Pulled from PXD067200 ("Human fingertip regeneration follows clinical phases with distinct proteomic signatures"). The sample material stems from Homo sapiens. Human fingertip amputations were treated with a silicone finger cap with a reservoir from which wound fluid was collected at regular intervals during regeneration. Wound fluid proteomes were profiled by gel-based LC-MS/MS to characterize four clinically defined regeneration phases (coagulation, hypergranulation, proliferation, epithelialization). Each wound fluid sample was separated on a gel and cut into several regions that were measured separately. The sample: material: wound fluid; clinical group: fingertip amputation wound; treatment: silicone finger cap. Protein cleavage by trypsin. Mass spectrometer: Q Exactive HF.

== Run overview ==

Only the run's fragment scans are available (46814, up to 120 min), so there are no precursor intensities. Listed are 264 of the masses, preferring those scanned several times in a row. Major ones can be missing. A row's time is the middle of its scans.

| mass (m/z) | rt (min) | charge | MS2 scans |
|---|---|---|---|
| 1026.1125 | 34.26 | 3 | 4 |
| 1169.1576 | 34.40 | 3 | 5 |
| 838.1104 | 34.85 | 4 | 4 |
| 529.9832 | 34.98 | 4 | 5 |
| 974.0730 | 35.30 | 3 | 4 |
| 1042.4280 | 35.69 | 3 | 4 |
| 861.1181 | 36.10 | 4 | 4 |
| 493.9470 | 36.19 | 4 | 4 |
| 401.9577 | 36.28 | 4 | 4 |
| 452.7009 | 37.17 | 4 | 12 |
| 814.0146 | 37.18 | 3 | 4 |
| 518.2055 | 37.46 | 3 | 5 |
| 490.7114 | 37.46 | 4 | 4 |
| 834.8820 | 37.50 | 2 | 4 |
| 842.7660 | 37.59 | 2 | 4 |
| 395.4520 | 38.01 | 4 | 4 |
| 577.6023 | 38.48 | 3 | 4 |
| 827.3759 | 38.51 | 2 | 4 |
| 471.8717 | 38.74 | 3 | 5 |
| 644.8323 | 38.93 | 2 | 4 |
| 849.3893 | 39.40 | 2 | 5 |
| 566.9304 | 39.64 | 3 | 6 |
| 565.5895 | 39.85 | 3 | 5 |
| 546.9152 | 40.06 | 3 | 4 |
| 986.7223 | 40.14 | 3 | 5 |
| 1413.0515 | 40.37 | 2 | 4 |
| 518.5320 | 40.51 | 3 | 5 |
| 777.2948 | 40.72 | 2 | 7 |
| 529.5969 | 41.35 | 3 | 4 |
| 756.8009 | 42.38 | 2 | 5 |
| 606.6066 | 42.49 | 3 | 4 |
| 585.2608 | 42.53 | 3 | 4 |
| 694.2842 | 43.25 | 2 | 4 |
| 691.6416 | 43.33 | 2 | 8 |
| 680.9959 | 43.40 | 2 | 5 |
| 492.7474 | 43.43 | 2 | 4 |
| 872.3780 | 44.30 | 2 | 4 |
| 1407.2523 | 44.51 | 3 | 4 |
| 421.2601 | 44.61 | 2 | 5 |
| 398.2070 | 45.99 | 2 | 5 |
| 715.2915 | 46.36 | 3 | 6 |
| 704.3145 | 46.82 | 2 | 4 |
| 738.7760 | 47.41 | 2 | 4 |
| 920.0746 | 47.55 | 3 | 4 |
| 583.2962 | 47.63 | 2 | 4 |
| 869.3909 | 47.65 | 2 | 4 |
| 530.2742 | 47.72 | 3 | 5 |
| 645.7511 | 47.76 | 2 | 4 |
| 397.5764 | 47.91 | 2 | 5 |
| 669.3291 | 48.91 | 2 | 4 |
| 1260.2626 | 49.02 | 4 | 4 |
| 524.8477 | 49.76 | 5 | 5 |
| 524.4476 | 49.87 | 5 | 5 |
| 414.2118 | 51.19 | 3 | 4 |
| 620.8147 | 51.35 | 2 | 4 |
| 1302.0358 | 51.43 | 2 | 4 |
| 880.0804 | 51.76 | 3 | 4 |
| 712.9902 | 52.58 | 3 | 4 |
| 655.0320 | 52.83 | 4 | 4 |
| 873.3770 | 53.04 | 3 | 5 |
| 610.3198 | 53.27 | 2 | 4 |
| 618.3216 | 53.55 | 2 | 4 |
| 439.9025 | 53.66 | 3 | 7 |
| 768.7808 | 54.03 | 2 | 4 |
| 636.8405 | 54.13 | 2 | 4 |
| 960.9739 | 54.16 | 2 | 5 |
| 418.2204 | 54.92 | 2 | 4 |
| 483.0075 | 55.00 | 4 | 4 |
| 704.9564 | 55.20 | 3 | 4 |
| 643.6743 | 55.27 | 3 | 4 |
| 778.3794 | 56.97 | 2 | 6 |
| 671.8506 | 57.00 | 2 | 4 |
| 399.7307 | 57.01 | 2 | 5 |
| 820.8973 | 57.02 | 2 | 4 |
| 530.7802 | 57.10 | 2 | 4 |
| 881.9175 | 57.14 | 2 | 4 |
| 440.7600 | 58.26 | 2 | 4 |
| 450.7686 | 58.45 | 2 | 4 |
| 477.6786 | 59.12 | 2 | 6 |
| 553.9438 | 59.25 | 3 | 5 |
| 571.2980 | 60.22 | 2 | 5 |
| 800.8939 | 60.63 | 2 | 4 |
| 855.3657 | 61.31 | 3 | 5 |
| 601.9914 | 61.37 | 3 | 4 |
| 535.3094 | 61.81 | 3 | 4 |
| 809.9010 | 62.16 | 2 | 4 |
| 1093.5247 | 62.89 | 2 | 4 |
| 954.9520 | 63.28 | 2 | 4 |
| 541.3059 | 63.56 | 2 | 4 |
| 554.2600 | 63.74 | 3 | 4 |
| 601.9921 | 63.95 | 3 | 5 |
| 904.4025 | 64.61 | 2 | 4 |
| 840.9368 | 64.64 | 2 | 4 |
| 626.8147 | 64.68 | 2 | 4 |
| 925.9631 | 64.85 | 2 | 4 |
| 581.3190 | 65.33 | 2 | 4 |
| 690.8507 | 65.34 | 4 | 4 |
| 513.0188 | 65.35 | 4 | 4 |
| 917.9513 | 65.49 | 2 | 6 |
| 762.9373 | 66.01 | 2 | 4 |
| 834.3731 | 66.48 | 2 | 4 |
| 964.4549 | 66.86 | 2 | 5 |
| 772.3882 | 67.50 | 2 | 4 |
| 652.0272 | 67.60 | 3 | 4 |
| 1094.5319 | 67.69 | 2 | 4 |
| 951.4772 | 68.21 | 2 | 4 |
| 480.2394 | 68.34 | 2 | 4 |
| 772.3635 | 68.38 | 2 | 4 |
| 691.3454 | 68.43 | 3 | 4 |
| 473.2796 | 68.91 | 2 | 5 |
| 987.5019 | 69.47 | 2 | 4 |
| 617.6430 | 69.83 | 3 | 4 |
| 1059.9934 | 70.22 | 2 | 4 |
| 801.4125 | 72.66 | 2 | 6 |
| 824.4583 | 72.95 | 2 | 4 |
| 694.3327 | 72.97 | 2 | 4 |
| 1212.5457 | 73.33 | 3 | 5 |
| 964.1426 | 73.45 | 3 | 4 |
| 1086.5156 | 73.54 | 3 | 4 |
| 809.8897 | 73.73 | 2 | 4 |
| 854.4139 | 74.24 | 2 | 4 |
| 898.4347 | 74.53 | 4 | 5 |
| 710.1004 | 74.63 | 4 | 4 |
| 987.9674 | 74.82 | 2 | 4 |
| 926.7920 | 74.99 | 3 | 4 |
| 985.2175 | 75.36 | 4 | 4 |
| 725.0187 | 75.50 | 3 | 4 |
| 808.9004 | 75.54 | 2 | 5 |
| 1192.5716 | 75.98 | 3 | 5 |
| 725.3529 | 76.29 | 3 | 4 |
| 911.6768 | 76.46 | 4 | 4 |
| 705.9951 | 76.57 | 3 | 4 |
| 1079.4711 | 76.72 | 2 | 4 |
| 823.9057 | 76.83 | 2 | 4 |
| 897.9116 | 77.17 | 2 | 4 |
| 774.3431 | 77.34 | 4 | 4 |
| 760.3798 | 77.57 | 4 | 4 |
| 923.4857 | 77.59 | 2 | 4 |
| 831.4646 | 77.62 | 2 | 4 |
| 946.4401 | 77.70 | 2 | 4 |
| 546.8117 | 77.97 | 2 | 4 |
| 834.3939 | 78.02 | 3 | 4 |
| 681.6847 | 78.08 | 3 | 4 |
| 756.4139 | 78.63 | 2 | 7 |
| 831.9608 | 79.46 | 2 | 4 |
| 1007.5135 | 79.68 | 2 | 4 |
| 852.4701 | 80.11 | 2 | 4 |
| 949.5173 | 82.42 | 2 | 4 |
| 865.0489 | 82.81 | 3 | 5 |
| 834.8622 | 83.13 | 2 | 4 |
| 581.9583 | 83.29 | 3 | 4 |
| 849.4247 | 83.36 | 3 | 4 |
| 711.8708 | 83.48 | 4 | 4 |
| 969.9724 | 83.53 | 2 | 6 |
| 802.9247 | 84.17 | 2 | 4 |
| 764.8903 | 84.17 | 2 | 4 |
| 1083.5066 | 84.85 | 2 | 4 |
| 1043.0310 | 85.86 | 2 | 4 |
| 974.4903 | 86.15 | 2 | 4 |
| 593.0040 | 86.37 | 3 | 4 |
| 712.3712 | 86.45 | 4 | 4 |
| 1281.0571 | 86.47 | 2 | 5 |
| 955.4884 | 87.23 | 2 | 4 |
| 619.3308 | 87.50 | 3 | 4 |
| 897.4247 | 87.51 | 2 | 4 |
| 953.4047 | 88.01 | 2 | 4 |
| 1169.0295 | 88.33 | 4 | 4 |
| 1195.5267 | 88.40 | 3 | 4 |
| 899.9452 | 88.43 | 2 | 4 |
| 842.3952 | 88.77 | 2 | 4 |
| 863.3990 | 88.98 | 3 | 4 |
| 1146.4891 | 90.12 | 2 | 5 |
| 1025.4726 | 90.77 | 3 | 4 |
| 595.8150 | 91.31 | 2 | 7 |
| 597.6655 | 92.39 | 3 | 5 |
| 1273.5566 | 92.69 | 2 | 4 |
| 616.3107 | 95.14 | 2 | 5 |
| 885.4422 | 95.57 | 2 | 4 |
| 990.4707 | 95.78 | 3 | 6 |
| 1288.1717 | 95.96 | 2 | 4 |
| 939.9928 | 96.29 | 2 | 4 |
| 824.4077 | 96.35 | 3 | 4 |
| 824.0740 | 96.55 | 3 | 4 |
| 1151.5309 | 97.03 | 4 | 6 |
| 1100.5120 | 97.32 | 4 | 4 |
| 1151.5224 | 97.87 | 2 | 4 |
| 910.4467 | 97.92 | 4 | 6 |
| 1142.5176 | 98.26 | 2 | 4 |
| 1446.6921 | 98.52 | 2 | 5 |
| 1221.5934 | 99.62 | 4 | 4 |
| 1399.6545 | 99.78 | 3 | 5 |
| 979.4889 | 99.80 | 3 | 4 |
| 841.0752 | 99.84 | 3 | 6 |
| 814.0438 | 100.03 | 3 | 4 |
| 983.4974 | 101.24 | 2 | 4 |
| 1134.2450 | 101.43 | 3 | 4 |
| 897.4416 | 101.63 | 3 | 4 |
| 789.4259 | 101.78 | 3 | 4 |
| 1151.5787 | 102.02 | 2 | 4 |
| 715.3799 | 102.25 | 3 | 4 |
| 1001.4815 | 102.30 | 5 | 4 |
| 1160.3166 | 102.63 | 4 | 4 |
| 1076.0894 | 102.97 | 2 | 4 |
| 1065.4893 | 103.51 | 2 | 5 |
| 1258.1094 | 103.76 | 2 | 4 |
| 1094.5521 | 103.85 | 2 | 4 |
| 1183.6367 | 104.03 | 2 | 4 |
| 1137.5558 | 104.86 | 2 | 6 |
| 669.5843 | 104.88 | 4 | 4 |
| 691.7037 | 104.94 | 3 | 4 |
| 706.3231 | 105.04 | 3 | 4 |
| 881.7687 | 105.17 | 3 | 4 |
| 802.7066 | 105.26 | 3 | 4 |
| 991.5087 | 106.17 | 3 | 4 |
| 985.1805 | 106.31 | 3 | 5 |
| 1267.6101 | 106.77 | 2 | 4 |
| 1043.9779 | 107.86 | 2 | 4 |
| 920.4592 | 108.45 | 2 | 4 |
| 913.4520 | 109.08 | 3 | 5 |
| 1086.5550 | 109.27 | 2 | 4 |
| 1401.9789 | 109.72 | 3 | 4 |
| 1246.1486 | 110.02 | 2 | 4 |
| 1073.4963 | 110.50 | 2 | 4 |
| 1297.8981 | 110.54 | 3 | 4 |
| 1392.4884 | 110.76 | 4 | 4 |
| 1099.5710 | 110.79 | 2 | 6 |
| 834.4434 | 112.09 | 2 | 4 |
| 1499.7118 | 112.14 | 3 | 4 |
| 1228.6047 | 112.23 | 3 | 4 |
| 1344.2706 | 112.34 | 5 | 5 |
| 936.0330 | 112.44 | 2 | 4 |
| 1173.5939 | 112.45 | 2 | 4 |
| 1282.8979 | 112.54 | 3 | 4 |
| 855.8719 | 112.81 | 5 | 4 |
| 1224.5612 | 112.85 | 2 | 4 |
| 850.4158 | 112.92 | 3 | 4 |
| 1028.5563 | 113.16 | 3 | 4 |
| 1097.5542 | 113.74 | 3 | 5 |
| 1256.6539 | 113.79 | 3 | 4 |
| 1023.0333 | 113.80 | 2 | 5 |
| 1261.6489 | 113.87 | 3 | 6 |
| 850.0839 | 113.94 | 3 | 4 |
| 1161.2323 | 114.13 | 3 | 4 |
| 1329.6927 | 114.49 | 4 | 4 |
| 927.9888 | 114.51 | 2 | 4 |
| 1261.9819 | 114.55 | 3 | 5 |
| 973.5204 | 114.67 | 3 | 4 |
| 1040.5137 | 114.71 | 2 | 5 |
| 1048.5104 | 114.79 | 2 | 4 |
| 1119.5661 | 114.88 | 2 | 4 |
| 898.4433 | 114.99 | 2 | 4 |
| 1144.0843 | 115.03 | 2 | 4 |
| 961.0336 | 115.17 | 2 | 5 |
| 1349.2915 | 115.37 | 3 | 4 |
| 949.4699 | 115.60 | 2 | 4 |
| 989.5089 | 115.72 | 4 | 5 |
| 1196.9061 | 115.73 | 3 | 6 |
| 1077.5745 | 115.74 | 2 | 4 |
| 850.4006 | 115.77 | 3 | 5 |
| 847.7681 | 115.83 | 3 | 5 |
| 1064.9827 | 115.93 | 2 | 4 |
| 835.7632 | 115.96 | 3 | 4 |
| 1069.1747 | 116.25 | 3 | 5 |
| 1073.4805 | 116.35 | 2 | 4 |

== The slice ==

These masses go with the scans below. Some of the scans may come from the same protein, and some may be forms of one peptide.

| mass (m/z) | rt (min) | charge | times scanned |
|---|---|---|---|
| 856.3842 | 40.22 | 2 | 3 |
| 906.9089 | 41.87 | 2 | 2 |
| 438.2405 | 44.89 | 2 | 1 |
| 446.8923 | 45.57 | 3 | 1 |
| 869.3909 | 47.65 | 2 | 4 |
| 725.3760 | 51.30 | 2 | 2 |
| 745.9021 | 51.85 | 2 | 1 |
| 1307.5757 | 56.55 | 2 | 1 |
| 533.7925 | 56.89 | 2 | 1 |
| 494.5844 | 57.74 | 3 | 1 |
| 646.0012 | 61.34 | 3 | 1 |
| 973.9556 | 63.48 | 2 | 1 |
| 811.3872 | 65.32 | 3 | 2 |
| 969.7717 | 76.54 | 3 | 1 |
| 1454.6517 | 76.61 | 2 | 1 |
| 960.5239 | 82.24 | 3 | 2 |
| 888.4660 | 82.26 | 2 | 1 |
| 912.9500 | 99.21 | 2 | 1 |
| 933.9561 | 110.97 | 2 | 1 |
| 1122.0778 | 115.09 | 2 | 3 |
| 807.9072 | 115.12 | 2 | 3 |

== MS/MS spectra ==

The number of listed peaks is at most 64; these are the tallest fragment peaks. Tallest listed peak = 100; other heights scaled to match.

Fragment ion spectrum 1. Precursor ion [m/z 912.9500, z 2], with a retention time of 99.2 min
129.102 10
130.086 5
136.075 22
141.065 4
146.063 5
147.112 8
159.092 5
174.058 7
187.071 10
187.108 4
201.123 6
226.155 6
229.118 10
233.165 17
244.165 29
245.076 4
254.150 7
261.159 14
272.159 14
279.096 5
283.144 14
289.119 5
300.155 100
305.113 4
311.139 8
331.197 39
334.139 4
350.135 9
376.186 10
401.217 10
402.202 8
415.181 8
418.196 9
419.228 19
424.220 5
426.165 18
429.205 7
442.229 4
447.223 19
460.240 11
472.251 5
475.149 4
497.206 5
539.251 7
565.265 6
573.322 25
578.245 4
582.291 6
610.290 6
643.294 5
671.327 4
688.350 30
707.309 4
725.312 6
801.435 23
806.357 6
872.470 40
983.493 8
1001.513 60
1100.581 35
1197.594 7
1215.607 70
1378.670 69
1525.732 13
Ions assigned:
y1 +K	147.112
y2 +P	244.165
y3 +S	331.197
y4 +E	460.240
y5 +L	573.322
y6 +D	688.350
y7 +L	801.435
y8 +A	872.470
y9 +E	1001.513
y10 +V	1100.581
y11 +D	1215.607
y12 +Y	1378.670
y13 +F	1525.732
b2 +AD	187.071
b3 +L	300.155
b4 +F	447.223
b5 +Y	610.290
b6 +D	725.312
y1-H2O	129.102
y1-NH3	130.086
y2-H2O	226.155
y4-H2O	442.229
y6-NH3	671.327
y11-H2O	1197.594
b6-H2O	707.309
a3	272.159
a4	419.228
a5	582.291
int. DL-CO	201.123
int. DL	229.118
int. LF-CO	233.165
int. LF	261.159
int. YD	279.096
int. FY-CO	283.144
int. FY	311.139
int. DLF	376.186
int. DVEA	415.181
int. LFY	424.220
int. FYD	426.165
int. DLFY	539.251
imm Y	136.075
Ranked matches:
1. ADLFYDVEALDLESPK: near certain, 99%

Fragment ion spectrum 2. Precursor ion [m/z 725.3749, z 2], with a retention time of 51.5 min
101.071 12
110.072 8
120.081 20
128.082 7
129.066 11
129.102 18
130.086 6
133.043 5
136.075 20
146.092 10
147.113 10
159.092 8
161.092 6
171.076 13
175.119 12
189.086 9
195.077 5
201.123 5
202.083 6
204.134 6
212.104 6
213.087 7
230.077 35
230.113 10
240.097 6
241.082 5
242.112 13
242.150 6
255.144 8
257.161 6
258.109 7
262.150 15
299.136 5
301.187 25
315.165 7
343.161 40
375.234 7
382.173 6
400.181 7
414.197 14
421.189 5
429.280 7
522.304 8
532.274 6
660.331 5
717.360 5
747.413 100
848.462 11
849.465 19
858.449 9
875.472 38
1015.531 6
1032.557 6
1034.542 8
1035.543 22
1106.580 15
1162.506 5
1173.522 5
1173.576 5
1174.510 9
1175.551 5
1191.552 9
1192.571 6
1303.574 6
Ions assigned:
y1 +R	175.119
y2 +S	262.150
y3 +I	375.234
y4 +F	522.304
y6 +PQ	747.413
y7 +Q	875.472
y8 +R[+0.9840]	1032.557
b2 +TS	189.086
y7-NH3	858.449
y8-NH3	1015.531
b2-H2O	171.076
b3-H2O	242.112
b4-H2O	299.136
b5-H2O	400.181
a2	161.092
int. AG	129.066
int. IS	201.123
int. AGT-H2O	212.104
int. AGT	230.113
imm Q	101.071
imm F	120.081
Ranked matches:
1. TSAGTR[+0.9840]QPQFISR: very likely, 90%

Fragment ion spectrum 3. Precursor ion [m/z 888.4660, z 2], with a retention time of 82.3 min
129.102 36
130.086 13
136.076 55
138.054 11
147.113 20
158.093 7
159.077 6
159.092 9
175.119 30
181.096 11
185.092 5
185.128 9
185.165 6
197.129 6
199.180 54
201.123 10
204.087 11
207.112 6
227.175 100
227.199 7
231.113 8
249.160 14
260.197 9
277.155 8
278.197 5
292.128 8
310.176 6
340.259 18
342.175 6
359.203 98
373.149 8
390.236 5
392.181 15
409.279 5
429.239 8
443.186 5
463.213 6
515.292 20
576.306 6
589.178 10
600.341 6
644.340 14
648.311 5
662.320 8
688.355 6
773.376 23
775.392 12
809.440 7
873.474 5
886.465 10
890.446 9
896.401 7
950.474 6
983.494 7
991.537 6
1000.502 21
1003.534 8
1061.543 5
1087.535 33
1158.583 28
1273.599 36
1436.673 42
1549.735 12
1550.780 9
Ions assigned:
y1 +R	175.119
y3 +PS	359.203
y5 +GV	515.292
y6 +T[+27.9949]	644.340
y7 +E	773.376
y8 +L	886.465
y9 +N	1000.502
y10 +S	1087.535
y11 +A	1158.583
y12 +D	1273.599
y13 +Y	1436.673
y14 +I	1549.735
b2 +LL	227.175
b3 +I	340.259
b8	890.446
b9 +L	1003.534
y1-NH3	158.093
y3-NH3	342.175
b5-H2O	600.341
a2	199.180
int. AS	159.077
int. PS	185.092
int. VP	197.129
int. IY-CO	249.160
int. IY	277.155
int. LIY	390.236
int. IYD	392.181
imm Y	136.076
Ranked matches:
1. LLIYDASNLET[+27.9949]GVPSR: very likely, 90%

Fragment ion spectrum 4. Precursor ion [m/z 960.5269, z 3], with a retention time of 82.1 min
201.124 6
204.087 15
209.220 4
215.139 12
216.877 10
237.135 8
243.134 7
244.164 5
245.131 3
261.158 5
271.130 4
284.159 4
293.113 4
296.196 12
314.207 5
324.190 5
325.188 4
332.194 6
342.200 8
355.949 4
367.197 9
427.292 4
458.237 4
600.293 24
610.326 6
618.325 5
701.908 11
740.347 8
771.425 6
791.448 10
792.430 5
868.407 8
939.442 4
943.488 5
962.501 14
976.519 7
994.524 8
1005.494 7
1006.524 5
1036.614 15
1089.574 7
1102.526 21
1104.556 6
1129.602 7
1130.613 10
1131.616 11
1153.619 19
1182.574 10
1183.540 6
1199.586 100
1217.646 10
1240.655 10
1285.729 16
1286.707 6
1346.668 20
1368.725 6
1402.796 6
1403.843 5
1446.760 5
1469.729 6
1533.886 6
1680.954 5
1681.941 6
Ions assigned: no ion series assigned
Ranked matches: none found

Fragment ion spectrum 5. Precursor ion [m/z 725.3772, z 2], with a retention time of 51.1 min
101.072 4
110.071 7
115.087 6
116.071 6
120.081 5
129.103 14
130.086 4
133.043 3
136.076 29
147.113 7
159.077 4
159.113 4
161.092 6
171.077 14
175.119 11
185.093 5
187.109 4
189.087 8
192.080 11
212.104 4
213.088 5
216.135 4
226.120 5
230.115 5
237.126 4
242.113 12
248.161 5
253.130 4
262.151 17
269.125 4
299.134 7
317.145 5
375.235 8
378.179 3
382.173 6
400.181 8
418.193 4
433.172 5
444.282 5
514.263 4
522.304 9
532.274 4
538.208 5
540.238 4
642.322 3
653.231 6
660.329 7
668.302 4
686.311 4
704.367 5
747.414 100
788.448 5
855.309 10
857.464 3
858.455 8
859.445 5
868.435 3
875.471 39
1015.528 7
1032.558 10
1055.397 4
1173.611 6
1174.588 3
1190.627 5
Same precursor as scan 2 and at about the same time. Shared peaks include that scan's b2, y1, y2, y3, y4, y6, y7 and y8.
Ions assigned:
y1 +R	175.119
y2 +S	262.151
y3 +I	375.235
y4 +F	522.304
y6 +PQ	747.414
y7 +Q	875.471
y8 +R[+0.9840]	1032.558
y10 +GT	1190.627
b2 +TS	189.087
b4 +AG	317.145
b5 +T	418.193
y7-H2O	857.464
y8-NH3	1015.528
y10-NH3	1173.611
b2-H2O	171.077
b3-H2O	242.113
b4-H2O	299.134
b5-H2O	400.181
b7-NH3	686.311
a2	161.092
int. SA	159.077
int. AGT-H2O	212.104
int. QP	226.120
int. AGT	230.115
imm Q	101.072
imm F	120.081
Ranked matches:
1. TSAGTR[+0.9840]QPQFISR: very likely, 90%

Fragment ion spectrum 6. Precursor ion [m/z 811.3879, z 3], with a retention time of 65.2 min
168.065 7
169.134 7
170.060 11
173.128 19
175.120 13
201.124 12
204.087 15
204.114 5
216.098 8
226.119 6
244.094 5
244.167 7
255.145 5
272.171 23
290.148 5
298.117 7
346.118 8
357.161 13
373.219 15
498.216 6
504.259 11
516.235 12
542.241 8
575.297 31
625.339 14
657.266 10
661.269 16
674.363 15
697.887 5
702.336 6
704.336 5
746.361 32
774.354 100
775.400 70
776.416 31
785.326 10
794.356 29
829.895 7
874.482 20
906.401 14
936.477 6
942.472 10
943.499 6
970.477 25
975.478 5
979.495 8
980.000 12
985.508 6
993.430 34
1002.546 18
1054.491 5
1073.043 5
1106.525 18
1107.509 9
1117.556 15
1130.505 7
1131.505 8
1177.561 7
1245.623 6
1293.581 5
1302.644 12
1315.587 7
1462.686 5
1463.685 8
Ions assigned:
y1 +R	175.120
y2 +P	272.171
y3 +T	373.219
y4 +M	504.259
y5 +A	575.297
y6 +V	674.363
y8 +VT	874.482
y9 +Q	1002.546
y10 +D	1117.556
y11 +Q	1245.623
y12 +G	1302.644
y13 +C[+57.0215]	1462.686
y15++ +PV	829.895
b5	661.269
b6 +I	774.354
b8 +PV	970.477
b9 +C[+57.0215]	1130.505
b11 +GQ	1315.587
y2-NH3	255.145
y9-NH3	985.508
a6	746.361
int. SI-CO	173.128
int. SI	201.124
int. QD-CO	216.098
int. QD	244.094
int. C[+57.0215]GQ	346.118
int. PVC[+57.0215]	357.161
int. PVC[+57.0215]GQ	542.241
int. PVC[+57.0215]GQD	657.266
b9 isotope	1131.505
y13 isotope	1463.685
Ranked matches:
1. RQEC[+57.0215]SIPVC[+57.0215]GQDQVTVAMTPR: near certain, 99%

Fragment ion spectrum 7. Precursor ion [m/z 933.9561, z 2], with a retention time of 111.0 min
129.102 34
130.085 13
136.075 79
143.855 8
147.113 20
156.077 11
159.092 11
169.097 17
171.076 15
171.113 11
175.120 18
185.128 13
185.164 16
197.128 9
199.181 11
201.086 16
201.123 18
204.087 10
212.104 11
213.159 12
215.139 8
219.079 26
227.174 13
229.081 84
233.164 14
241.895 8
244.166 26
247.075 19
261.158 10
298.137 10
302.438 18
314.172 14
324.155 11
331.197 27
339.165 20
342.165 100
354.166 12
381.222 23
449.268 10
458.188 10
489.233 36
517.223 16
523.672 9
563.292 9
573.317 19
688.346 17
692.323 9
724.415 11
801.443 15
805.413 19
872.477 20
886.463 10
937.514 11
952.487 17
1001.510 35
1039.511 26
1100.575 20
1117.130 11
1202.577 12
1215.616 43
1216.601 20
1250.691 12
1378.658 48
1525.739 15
Against scan 1, this peptide measures about 42.01 Da heavier. Recurring here: that scan's y6, y7, y8, y9, y10, y11, y12 and y13. Moved by the same mass: that scan's b2 to 229.081, b3 to 342.165, b4 to 489.233.
Ions assigned:
y1 +K	147.113
y2 +P	244.166
y3 +S	331.197
y5 +LE	573.317
y6 +D	688.346
y7 +L	801.443
y8 +A	872.477
y9 +E	1001.510
y10 +V	1100.575
y11 +D	1215.616
y12 +Y	1378.658
y13 +F	1525.739
b2 +[+42.0106]-AD	229.081
b3 +L	342.165
b4 +F	489.233
y1-H2O	129.102
y1-NH3	130.085
b3-H2O	324.155
a2	201.086
a3	314.172
int. AL	185.128
int. LF-CO	233.164
int. LF	261.158
imm Y	136.075
Ranked matches:
1. [+42.0106]-ADLFYDVEALDLESPK: very likely, 85%
2. something else: long shot, 15%

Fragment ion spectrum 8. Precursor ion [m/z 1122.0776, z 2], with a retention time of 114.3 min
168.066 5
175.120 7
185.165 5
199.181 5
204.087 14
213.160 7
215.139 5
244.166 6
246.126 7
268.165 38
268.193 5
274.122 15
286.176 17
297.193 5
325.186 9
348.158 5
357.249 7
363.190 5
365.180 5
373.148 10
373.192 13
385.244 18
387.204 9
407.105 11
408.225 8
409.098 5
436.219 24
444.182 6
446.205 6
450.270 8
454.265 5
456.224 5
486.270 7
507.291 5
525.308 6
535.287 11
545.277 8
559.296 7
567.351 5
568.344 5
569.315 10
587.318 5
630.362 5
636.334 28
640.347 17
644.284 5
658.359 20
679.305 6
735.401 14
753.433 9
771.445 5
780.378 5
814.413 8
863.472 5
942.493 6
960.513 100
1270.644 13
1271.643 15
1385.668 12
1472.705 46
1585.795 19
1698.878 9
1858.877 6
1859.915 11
Ions assigned:
y2 +W[+31.9898]K	365.180
y3 +A	436.219
y4 +V	535.287
y5 +T	636.334
y6 +V	735.401
y8 +GA	863.472
y9 +P	960.513
y11 +FY	1270.644
y12 +D	1385.668
y13 +S	1472.705
y14 +I	1585.795
y15 +L	1698.878
y16 +C[+57.0215]	1858.877
b3 +ATL	286.176
b4 +V	385.244
b5 +C[+57.0215]	545.277
b6 +L	658.359
b7 +I	771.445
y2-NH3	348.158
y9-H2O	942.493
b3-H2O	268.165
b6-H2O	640.347
b7-H2O	753.433
a4	357.249
a6	630.362
int. LV-CO	185.165
int. LV	213.160
int. TL	215.139
int. C[+57.0215]L-CO	246.126
int. C[+57.0215]L	274.122
int. PGAV	325.186
int. LVC[+57.0215]	373.192
int. C[+57.0215]LI	387.204
y11 isotope	1271.643
Ranked matches:
1. ATLVC[+57.0215]LISDFYPGAVTVAW[+31.9898]K: very likely, 90%

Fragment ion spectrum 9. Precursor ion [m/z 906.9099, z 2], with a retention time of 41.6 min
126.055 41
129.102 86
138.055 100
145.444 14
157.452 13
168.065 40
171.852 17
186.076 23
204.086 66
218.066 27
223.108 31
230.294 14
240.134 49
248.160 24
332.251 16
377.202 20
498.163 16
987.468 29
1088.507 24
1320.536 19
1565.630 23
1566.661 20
Ions assigned:
y2 +KT	248.160
y3 +E	377.202
y9	987.468
y10 +T	1088.507
b4	498.163
b14	1565.630
a2	223.108
Ranked matches:
1. SYSC[+57.0215]QVTHEGSTVEKT: very likely, 90%

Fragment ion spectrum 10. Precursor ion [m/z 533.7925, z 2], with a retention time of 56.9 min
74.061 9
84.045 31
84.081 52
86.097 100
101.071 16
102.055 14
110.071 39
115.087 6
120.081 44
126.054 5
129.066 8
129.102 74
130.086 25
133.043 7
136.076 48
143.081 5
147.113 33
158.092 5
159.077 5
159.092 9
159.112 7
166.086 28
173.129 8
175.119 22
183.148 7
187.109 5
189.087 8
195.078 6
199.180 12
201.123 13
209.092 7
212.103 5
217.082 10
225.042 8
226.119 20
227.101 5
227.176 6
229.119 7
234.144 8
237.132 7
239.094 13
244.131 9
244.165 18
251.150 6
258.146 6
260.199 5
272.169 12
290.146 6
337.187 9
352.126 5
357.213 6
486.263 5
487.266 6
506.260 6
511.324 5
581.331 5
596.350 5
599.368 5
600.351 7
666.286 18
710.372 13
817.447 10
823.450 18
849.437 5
Ions assigned:
y1 +K	147.113
y2 +S	234.144
y5 +LSF	581.331
y6 +E	710.372
y7 +L	823.450
b2 +DK	244.131
b3 +L	357.213
b4 +E	486.263
y1-H2O	129.102
y1-NH3	130.086
b2-H2O	226.119
b2-NH3	227.101
imm E-H2O	84.045
imm K-NH3	84.081
imm L/I	86.097
imm E	102.055
imm F	120.081
Ranked matches:
1. DKLELSFSK: near certain, 99%

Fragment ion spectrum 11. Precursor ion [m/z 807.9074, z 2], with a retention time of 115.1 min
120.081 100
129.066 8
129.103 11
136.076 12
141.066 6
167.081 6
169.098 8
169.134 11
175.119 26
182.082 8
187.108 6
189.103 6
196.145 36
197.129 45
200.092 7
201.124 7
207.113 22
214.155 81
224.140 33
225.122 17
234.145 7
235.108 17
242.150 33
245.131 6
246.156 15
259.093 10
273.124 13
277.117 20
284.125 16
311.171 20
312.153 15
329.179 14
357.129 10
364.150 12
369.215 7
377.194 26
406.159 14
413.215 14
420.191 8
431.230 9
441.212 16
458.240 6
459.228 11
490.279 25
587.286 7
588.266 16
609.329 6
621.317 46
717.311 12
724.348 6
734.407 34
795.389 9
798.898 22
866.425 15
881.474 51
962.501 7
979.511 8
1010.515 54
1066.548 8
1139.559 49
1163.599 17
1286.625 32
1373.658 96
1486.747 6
Ions assigned:
y1 +R	175.119
y2 +A	246.156
y3 +M	377.194
y4 +L	490.279
y5 +M	621.317
y6 +I	734.407
y7 +F	881.474
y8 +E	1010.515
y9 +E	1139.559
y10 +F	1286.625
y11 +S	1373.658
y12 +L	1486.747
b2 +QL	242.150
b3 +S	329.179
b2-H2O	224.140
b2-NH3	225.122
b3-H2O	311.171
b3-NH3	312.153
b4-H2O	458.240
b4-NH3	459.228
b5-H2O	587.286
b5-NH3	588.266
b6-NH3	717.311
a2	214.155
p-H2O++	798.898
int. LS	201.124
int. SF-CO	207.113
int. SF	235.108
int. IM	245.131
int. EE	259.093
int. FE	277.117
int. SFE	364.150
int. FEE	406.159
imm F	120.081
Ranked matches:
1. QLSFEEFIMLMAR: near certain, 99%

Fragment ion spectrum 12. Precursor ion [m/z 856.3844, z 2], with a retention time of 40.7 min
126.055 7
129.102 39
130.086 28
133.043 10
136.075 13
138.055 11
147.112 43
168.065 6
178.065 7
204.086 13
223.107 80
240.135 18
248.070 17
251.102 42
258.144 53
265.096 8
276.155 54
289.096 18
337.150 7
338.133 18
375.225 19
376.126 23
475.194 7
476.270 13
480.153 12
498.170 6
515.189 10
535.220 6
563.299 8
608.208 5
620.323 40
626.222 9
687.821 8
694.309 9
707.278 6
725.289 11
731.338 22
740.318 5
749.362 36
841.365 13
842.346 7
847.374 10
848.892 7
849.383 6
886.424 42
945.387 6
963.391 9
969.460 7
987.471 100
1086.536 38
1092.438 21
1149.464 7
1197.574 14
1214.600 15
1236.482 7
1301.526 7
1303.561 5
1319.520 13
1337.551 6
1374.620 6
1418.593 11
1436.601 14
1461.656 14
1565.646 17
Relative to scan 9, the neutral mass is about 101.05 Da lighter. Shared peaks include that scan's b4 and b14. Moved by the same mass: scan 9's y2 to 147.112 (y1 here), y3 to 276.155 (y2 here), y9 to 886.424 (y8 here), y10 to 987.471 (y9 here).
Ions assigned:
y1 +K	147.112
y2 +E	276.155
y3 +V	375.225
y4 +T	476.270
y5 +S	563.299
y6 +G	620.323
y7 +E	749.362
y8 +H	886.424
y9 +T	987.471
y10 +V	1086.536
y11 +Q	1214.600
y12 +C[+57.0215]	1374.620
y12++	687.821
y13 +S	1461.656
y13++	731.338
b2 +SY	251.102
b3 +S	338.133
b4 +C[+57.0215]	498.170
b5 +Q	626.222
b6 +V	725.289
b8 +TH	963.391
b9 +E	1092.438
b10 +G	1149.464
b11 +S	1236.482
b12 +T	1337.551
b13 +V	1436.601
b14 +E	1565.646
y1-H2O	129.102
y1-NH3	130.086
y2-H2O	258.144
y9-H2O	969.460
y11-NH3	1197.574
b4-H2O	480.153
b5-H2O	608.208
b6-H2O	707.278
b8-H2O	945.387
b12-H2O	1319.520
b13-H2O	1418.593
a2	223.107
p-H2O++	847.374
int. SC[+57.0215]	248.070
int. C[+57.0215]Q	289.096
int. SC[+57.0215]Q	376.126
int. SC[+57.0215]QV	475.194
imm C(cam)	133.043
imm Y	136.075
Ranked matches:
1. SYSC[+57.0215]QVTHEGSTVEK: near certain, 99%

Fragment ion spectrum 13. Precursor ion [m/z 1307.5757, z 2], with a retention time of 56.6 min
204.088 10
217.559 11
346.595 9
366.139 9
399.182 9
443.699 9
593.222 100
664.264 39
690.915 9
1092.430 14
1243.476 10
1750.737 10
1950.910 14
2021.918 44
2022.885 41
Ions assigned:
y5	593.222
y6 +A	664.264
b9	1092.430
b15	1750.737
b17 +TV	1950.910
b18 +A	2021.918
Ranked matches:
1. SYSC[+57.0215]QVTHEGSTVEK[+57.0215]TVAPTEC[+57.0215]S: long shot, 25%
2. SYSC[+57.0215]QVTHEGSTVE[+57.0215]KTVAPTEC[+57.0215]S: long shot, 10%
3. something else: likely, 65%
The peaks do not settle the modification site.

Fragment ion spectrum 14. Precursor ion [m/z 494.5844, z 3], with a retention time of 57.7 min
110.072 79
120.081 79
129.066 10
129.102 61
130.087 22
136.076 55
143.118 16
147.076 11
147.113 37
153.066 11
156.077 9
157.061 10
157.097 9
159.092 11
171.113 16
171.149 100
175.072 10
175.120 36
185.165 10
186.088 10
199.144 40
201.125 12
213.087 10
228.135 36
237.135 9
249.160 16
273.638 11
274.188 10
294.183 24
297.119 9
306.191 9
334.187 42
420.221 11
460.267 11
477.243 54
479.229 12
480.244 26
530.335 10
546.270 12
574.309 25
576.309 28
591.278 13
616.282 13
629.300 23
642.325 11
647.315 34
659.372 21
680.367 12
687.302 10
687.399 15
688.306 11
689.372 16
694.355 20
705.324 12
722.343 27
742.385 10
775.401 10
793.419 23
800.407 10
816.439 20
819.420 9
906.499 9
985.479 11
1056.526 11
Ions assigned:
y1 +K	147.113
y2 +F	294.183
y4 +GE	480.244
y6 +NQ	722.343
b3 +[+26.0157]-LGH	334.187
b5 +PD	546.270
b5++	273.638
b6 +T	647.315
y1-H2O	129.102
y1-NH3	130.087
y5-NH3	591.278
y6-NH3	705.324
b6-H2O	629.300
b7-H2O	742.385
b9-NH3	985.479
a3	306.191
imm H	110.072
imm F	120.081
Ranked matches:
1. [+26.0157]-LGHPDTLNQGEFK: likely, 75%
2. something else: long shot, 25%

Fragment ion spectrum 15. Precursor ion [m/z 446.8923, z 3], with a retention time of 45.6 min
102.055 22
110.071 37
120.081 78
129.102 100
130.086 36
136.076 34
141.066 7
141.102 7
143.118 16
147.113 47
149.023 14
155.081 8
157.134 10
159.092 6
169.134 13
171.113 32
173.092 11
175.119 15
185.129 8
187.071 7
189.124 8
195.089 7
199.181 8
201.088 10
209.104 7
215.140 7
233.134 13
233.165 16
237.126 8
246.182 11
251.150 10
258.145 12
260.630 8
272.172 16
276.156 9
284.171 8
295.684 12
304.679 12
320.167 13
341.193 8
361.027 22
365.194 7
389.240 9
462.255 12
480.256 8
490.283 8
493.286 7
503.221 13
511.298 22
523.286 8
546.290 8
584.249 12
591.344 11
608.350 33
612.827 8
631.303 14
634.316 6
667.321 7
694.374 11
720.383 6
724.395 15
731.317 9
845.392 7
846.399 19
Ions assigned:
y1 +K	147.113
y2 +H	284.171
y3 +G	341.193
y5 +GI	511.298
y6 +P	608.350
y6++	304.679
b5	584.249
b6 +F	731.317
y1-H2O	129.102
y1-NH3	130.086
b6-CH4SO	667.321
a2	233.134
int. GIGH	365.194
imm H	110.071
imm F	120.081
Ranked matches:
1. M[+15.9949]IAHDFPGIGHK: likely, 65%
2. MIAH[+15.9949]DFPGIGHK: long shot, 10%
3. something else: long shot, 25%
The peaks do not settle the modification site.

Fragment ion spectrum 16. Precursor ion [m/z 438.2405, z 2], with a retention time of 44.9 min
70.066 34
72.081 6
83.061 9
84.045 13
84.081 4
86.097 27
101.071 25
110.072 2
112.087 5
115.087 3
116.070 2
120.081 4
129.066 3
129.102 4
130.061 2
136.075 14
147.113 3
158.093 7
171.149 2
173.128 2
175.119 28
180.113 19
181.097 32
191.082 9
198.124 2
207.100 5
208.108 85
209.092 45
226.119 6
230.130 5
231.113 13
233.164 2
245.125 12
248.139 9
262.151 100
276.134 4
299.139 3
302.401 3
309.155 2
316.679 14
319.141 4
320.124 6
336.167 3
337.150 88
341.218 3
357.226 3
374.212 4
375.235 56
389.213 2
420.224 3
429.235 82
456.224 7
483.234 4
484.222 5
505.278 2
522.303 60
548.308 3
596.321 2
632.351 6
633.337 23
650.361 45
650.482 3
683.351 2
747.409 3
Compared with scan 2, the neutral mass is about 574.27 Da lighter. The peaks in common include that scan's y1, y2, y3, y4 and y6.
Ions assigned:
y1 +R	175.119
y2 +S	262.151
y3 +I	375.235
y4 +F	522.303
y5 +Q	650.361
y6 +P	747.409
y6++	374.212
b2 +QP	226.119
y1-NH3	158.093
y2-NH3	245.125
y3-H2O	357.226
y4-NH3	505.278
y5-H2O	632.351
y5-NH3	633.337
y5-H2O++	316.679
b2-H2O	208.108
b2-NH3	209.092
b3-H2O	336.167
b3-NH3	337.150
b4-H2O	483.234
b4-NH3	484.222
b5-H2O	596.321
b6-H2O	683.351
a1	101.071
a2	198.124
p-H2O++	429.235
int. QF-CO	248.139
int. QF	276.134
imm P	70.066
imm Q-NH3	84.045
imm L/I	86.097
imm R-NH3	112.087
imm F	120.081
Ranked matches:
1. QPQFISR: near certain, 99%

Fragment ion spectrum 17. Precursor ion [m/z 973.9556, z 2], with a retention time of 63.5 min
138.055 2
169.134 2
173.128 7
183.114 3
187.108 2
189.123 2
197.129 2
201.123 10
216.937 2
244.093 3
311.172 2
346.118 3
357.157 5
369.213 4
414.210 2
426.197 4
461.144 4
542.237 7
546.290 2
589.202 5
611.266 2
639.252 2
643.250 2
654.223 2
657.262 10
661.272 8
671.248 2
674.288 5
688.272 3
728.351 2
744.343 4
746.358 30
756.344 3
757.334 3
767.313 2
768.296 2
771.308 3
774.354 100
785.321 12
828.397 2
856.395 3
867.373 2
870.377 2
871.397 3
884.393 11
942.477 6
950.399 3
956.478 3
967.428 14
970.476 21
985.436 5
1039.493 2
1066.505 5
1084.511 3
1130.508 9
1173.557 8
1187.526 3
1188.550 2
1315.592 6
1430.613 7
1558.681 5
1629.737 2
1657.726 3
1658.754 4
Compared with scan 6, this peptide measures about 485.25 Da lighter. Recurring here: scan 6's b5, b6, b8, b9 and b11. Shifted by that mass: that scan's y6 to 189.123 (y2 here).
Ions assigned:
y2 +VA	189.123
y11	1173.557
b3 +RQE	414.210
b5 +C[+57.0215]S	661.272
b6 +I	774.354
b7 +P	871.397
b8 +V	970.476
b9 +C[+57.0215]	1130.508
b10 +G	1187.526
b11 +Q	1315.592
b12 +D	1430.613
b13 +Q	1558.681
b14 +V	1657.726
b6-H2O	756.344
b6-NH3	757.334
a6	746.358
a8	942.477
a14	1629.737
int. PV-CO	169.134
int. SI-CO	173.128
int. SI-H2O	183.114
int. PV	197.129
int. SI	201.123
int. QD	244.093
int. C[+57.0215]GQ	346.118
int. PVC[+57.0215]	357.157
int. C[+57.0215]GQD	461.144
int. PVC[+57.0215]GQ	542.237
int. PVC[+57.0215]GQD	657.262
Ranked matches:
1. RQEC[+57.0215]SIPVC[+57.0215]GQDQVTVA: near certain, 99%

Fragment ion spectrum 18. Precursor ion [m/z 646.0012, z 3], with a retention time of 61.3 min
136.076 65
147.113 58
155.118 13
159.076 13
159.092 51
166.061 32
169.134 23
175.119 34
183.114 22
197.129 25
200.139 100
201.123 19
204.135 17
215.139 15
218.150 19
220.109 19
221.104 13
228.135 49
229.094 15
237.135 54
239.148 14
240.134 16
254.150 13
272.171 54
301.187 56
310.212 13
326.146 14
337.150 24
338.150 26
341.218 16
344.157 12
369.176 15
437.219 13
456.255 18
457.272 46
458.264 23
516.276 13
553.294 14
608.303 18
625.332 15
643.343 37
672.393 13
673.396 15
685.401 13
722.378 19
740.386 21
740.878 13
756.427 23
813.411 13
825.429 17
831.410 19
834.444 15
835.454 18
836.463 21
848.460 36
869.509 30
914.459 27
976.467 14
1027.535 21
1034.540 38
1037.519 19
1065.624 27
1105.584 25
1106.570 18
Ions assigned: no ion series assigned
Ranked matches: no reliable match

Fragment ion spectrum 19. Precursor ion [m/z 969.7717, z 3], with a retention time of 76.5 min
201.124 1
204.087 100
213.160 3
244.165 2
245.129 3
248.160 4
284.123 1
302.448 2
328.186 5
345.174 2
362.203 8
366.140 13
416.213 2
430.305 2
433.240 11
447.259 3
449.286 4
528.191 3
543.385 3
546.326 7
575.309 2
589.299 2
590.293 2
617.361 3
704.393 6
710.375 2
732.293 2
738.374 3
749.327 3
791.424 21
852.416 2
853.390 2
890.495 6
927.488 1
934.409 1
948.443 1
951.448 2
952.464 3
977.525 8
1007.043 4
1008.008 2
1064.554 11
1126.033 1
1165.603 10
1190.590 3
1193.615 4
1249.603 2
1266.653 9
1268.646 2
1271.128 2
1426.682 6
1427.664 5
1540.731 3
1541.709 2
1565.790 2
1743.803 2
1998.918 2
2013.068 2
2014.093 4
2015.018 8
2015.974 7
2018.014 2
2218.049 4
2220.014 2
Ions assigned: no ion series assigned
Ranked matches: not identified

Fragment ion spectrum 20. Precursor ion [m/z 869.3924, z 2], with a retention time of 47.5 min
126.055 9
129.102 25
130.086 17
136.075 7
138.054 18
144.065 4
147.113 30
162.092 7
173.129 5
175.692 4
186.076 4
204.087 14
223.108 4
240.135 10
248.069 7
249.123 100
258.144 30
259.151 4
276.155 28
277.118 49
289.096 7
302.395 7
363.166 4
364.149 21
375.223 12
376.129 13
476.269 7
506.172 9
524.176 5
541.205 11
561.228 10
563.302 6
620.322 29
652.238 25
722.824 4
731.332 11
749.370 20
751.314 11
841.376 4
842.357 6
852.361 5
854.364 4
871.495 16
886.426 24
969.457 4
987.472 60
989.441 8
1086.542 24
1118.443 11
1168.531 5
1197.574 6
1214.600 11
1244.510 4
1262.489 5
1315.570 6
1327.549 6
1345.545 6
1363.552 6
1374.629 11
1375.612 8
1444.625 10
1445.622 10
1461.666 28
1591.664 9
Against scan 12, this peptide measures about 26.02 Da heavier. Recurring here: that scan's y7, y8, y9, y10, y11, y12, y13 and y13++. Shifted by that mass: that scan's b2 to 277.118, b3 to 364.149, b4 to 524.176, b5 to 652.238, b6 to 751.314.
Ions assigned:
y1 +K	147.113
y2 +E	276.155
y3 +V	375.223
y4 +T	476.269
y5 +S	563.302
y6 +G	620.322
y7 +E	749.370
y8 +H	886.426
y9 +T	987.472
y10 +V	1086.542
y11 +Q	1214.600
y12 +C[+57.0215]	1374.629
y13 +S	1461.666
y13++	731.332
b2 +[+26.0157]-SY	277.118
b3 +S	364.149
b4 +C[+57.0215]	524.176
b5 +Q	652.238
b6 +V	751.314
b7 +T	852.361
b9 +HE	1118.443
b12 +GST	1363.552
b14 +VE	1591.664
y1-H2O	129.102
y1-NH3	130.086
y2-H2O	258.144
y9-H2O	969.457
y11-NH3	1197.574
b4-H2O	506.172
b11-H2O	1244.510
b12-H2O	1345.545
b13-H2O	1444.625
a2	249.123
int. SC[+57.0215]	248.069
int. C[+57.0215]Q	289.096
int. SC[+57.0215]Q	376.129
imm Y	136.075
b13-H2O isotope	1445.622
Ranked matches:
1. [+26.0157]-SYSC[+57.0215]QVTHEGSTVEK: likely, 80%
2. something else: long shot, 20%

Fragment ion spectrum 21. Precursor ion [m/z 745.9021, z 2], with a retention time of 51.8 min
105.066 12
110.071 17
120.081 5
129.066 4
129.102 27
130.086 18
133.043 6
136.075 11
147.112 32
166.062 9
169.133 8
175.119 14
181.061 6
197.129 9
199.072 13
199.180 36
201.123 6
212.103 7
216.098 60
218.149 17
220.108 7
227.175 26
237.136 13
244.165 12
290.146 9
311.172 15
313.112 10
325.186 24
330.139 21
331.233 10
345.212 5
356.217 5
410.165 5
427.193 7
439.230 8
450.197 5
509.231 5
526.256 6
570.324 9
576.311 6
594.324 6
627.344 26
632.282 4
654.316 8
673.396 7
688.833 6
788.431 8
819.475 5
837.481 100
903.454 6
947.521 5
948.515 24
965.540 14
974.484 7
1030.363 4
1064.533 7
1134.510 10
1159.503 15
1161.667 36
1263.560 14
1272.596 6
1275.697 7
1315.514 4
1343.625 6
Ions assigned:
y1 +K	147.112
y2 +P	244.165
y3 +T	345.212
y5 +PQ	570.324
y6 +G	627.344
y8 +PI	837.481
y9 +Q	965.540
y11 +PV	1161.667
y12 +N	1275.697
b2 +SQ	216.098
b3 +N	330.139
b4 +P	427.193
b5 +V	526.256
b6 +Q	654.316
y1-H2O	129.102
y1-NH3	130.086
y8-H2O	819.475
y9-H2O	947.521
y9-NH3	948.515
b2-NH3	199.072
b3-NH3	313.112
b4-NH3	410.165
b5-NH3	509.231
int. PV-CO	169.133
int. PV	197.129
int. NP	212.103
int. NPV	311.172
int. PVQ	325.186
int. QNPV	439.230
int. PIGPQT	594.324
Ranked matches:
1. SQNPVQPIGPQTPK: near certain, 99%

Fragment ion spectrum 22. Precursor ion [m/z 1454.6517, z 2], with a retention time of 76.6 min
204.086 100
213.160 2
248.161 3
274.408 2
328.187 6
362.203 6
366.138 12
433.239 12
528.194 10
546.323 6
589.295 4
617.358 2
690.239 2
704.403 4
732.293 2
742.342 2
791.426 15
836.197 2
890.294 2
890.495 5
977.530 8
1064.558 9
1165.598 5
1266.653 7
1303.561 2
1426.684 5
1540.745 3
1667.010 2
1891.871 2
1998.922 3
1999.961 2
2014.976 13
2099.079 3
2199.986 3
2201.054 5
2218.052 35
Ions assigned:
y2 +TK	248.161
y3 +N	362.203
y4 +A	433.239
y5 +L	546.323
y6 +A	617.358
y7 +S	704.403
y8 +S	791.426
y9 +V	890.495
y10 +S	977.530
y11 +S	1064.558
y12 +T	1165.598
y13 +T	1266.653
y14 +C[+57.0215]	1426.684
y15 +N	1540.745
b2 +VI	213.160
b3 +D	328.187
b5 +FN	589.295
b6-NH3	732.293
HexNAc	204.086
HexHexNAc	366.138
Hex2HexNAc	528.194
Y0	2014.976
Y1	2218.052
Ranked matches:
1. VIDFN[+892.3172]C[+57.0215]TTSSVSSALANTK selected as M+1: very likely, 90%

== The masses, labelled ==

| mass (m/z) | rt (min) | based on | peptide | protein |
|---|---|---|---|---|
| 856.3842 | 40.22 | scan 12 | SYSC[+57.0215]QVTHEGSTVEK | Immunoglobulin lambda-1 light chain (P0DOX8) (or a close relative) |
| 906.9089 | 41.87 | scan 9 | SYSC[+57.0215]QVTHEGSTVEKT | Immunoglobulin lambda-1 light chain (P0DOX8) (or a close relative) |
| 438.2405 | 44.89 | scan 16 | QPQFISR | VTN (or a close relative) |
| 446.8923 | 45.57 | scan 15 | M[+15.9949]IAHDFPGIGHK (uncertain) | MMP1, if the peptide is right |
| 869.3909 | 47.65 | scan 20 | [+26.0157]-SYSC[+57.0215]QVTHEGSTVEK (uncertain) | Immunoglobulin lambda-1 light chain (P0DOX8) (or a close relative), if the peptide is right |
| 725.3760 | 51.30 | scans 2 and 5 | TSAGTR[+0.9840]QPQFISR | VTN |
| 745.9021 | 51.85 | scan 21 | SQNPVQPIGPQTPK | MMP1 |
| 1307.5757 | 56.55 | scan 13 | SYSC[+57.0215]QVTHEGSTVEK[+57.0215]TVAPTEC[+57.0215]S (only a guess) | Immunoglobulin lambda-1 light chain (P0DOX8) (or a close relative), if the peptide is right |
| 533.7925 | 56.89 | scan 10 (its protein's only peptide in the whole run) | DKLELSFSK | NMI (rests on one peptide) |
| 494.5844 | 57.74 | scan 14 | [+26.0157]-LGHPDTLNQGEFK (uncertain) | S100A9, if the peptide is right |
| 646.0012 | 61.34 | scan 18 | unlabelled | - |
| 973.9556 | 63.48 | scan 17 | RQEC[+57.0215]SIPVC[+57.0215]GQDQVTVA | F2 |
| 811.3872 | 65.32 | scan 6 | RQEC[+57.0215]SIPVC[+57.0215]GQDQVTVAMTPR | F2 |
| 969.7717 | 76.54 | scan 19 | unlabelled | - |
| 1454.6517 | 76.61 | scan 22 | VIDFN[+892.3172]C[+57.0215]TTSSVSSALANTK selected as M+1 | HRG |
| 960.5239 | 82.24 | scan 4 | unlabelled | - |
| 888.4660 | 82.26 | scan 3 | LLIYDASNLET[+27.9949]GVPSR | IGKV1-33 |
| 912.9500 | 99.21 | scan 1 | ADLFYDVEALDLESPK | HRG |
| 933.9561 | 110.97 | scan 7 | [+42.0106]-ADLFYDVEALDLESPK | HRG |
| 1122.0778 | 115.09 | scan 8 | ATLVC[+57.0215]LISDFYPGAVTVAW[+31.9898]K | Immunoglobulin lambda-1 light chain (P0DOX8) (or a close relative) |
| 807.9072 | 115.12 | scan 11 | QLSFEEFIMLMAR | S100A9 |

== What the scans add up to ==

- Scans 1, 7 and 22: 2 peptides of Histidine-rich glycoprotein (HRG, P04196). These scans cover residues 121-139 and 220-235 of its 525 residues.
- Scans 2, 5 and 16: 2 peptides of Vitronectin (VTN, P04004). These scans cover residues 325-337 of its 478 residues. 1 of the peptides could also come from a close relative.
- Scans 6 and 17: 2 peptides of Prothrombin (F2, P00734). These scans cover residues 178-198 of its 622 residues.
- Scans 8, 9 and 12: 3 peptides of Immunoglobulin lambda-1 light chain (P0DOX8). These scans cover residues 134-153 and 194-209 of its 216 residues. Each could also come from a close relative. Scans 13 and 20 may belong here too.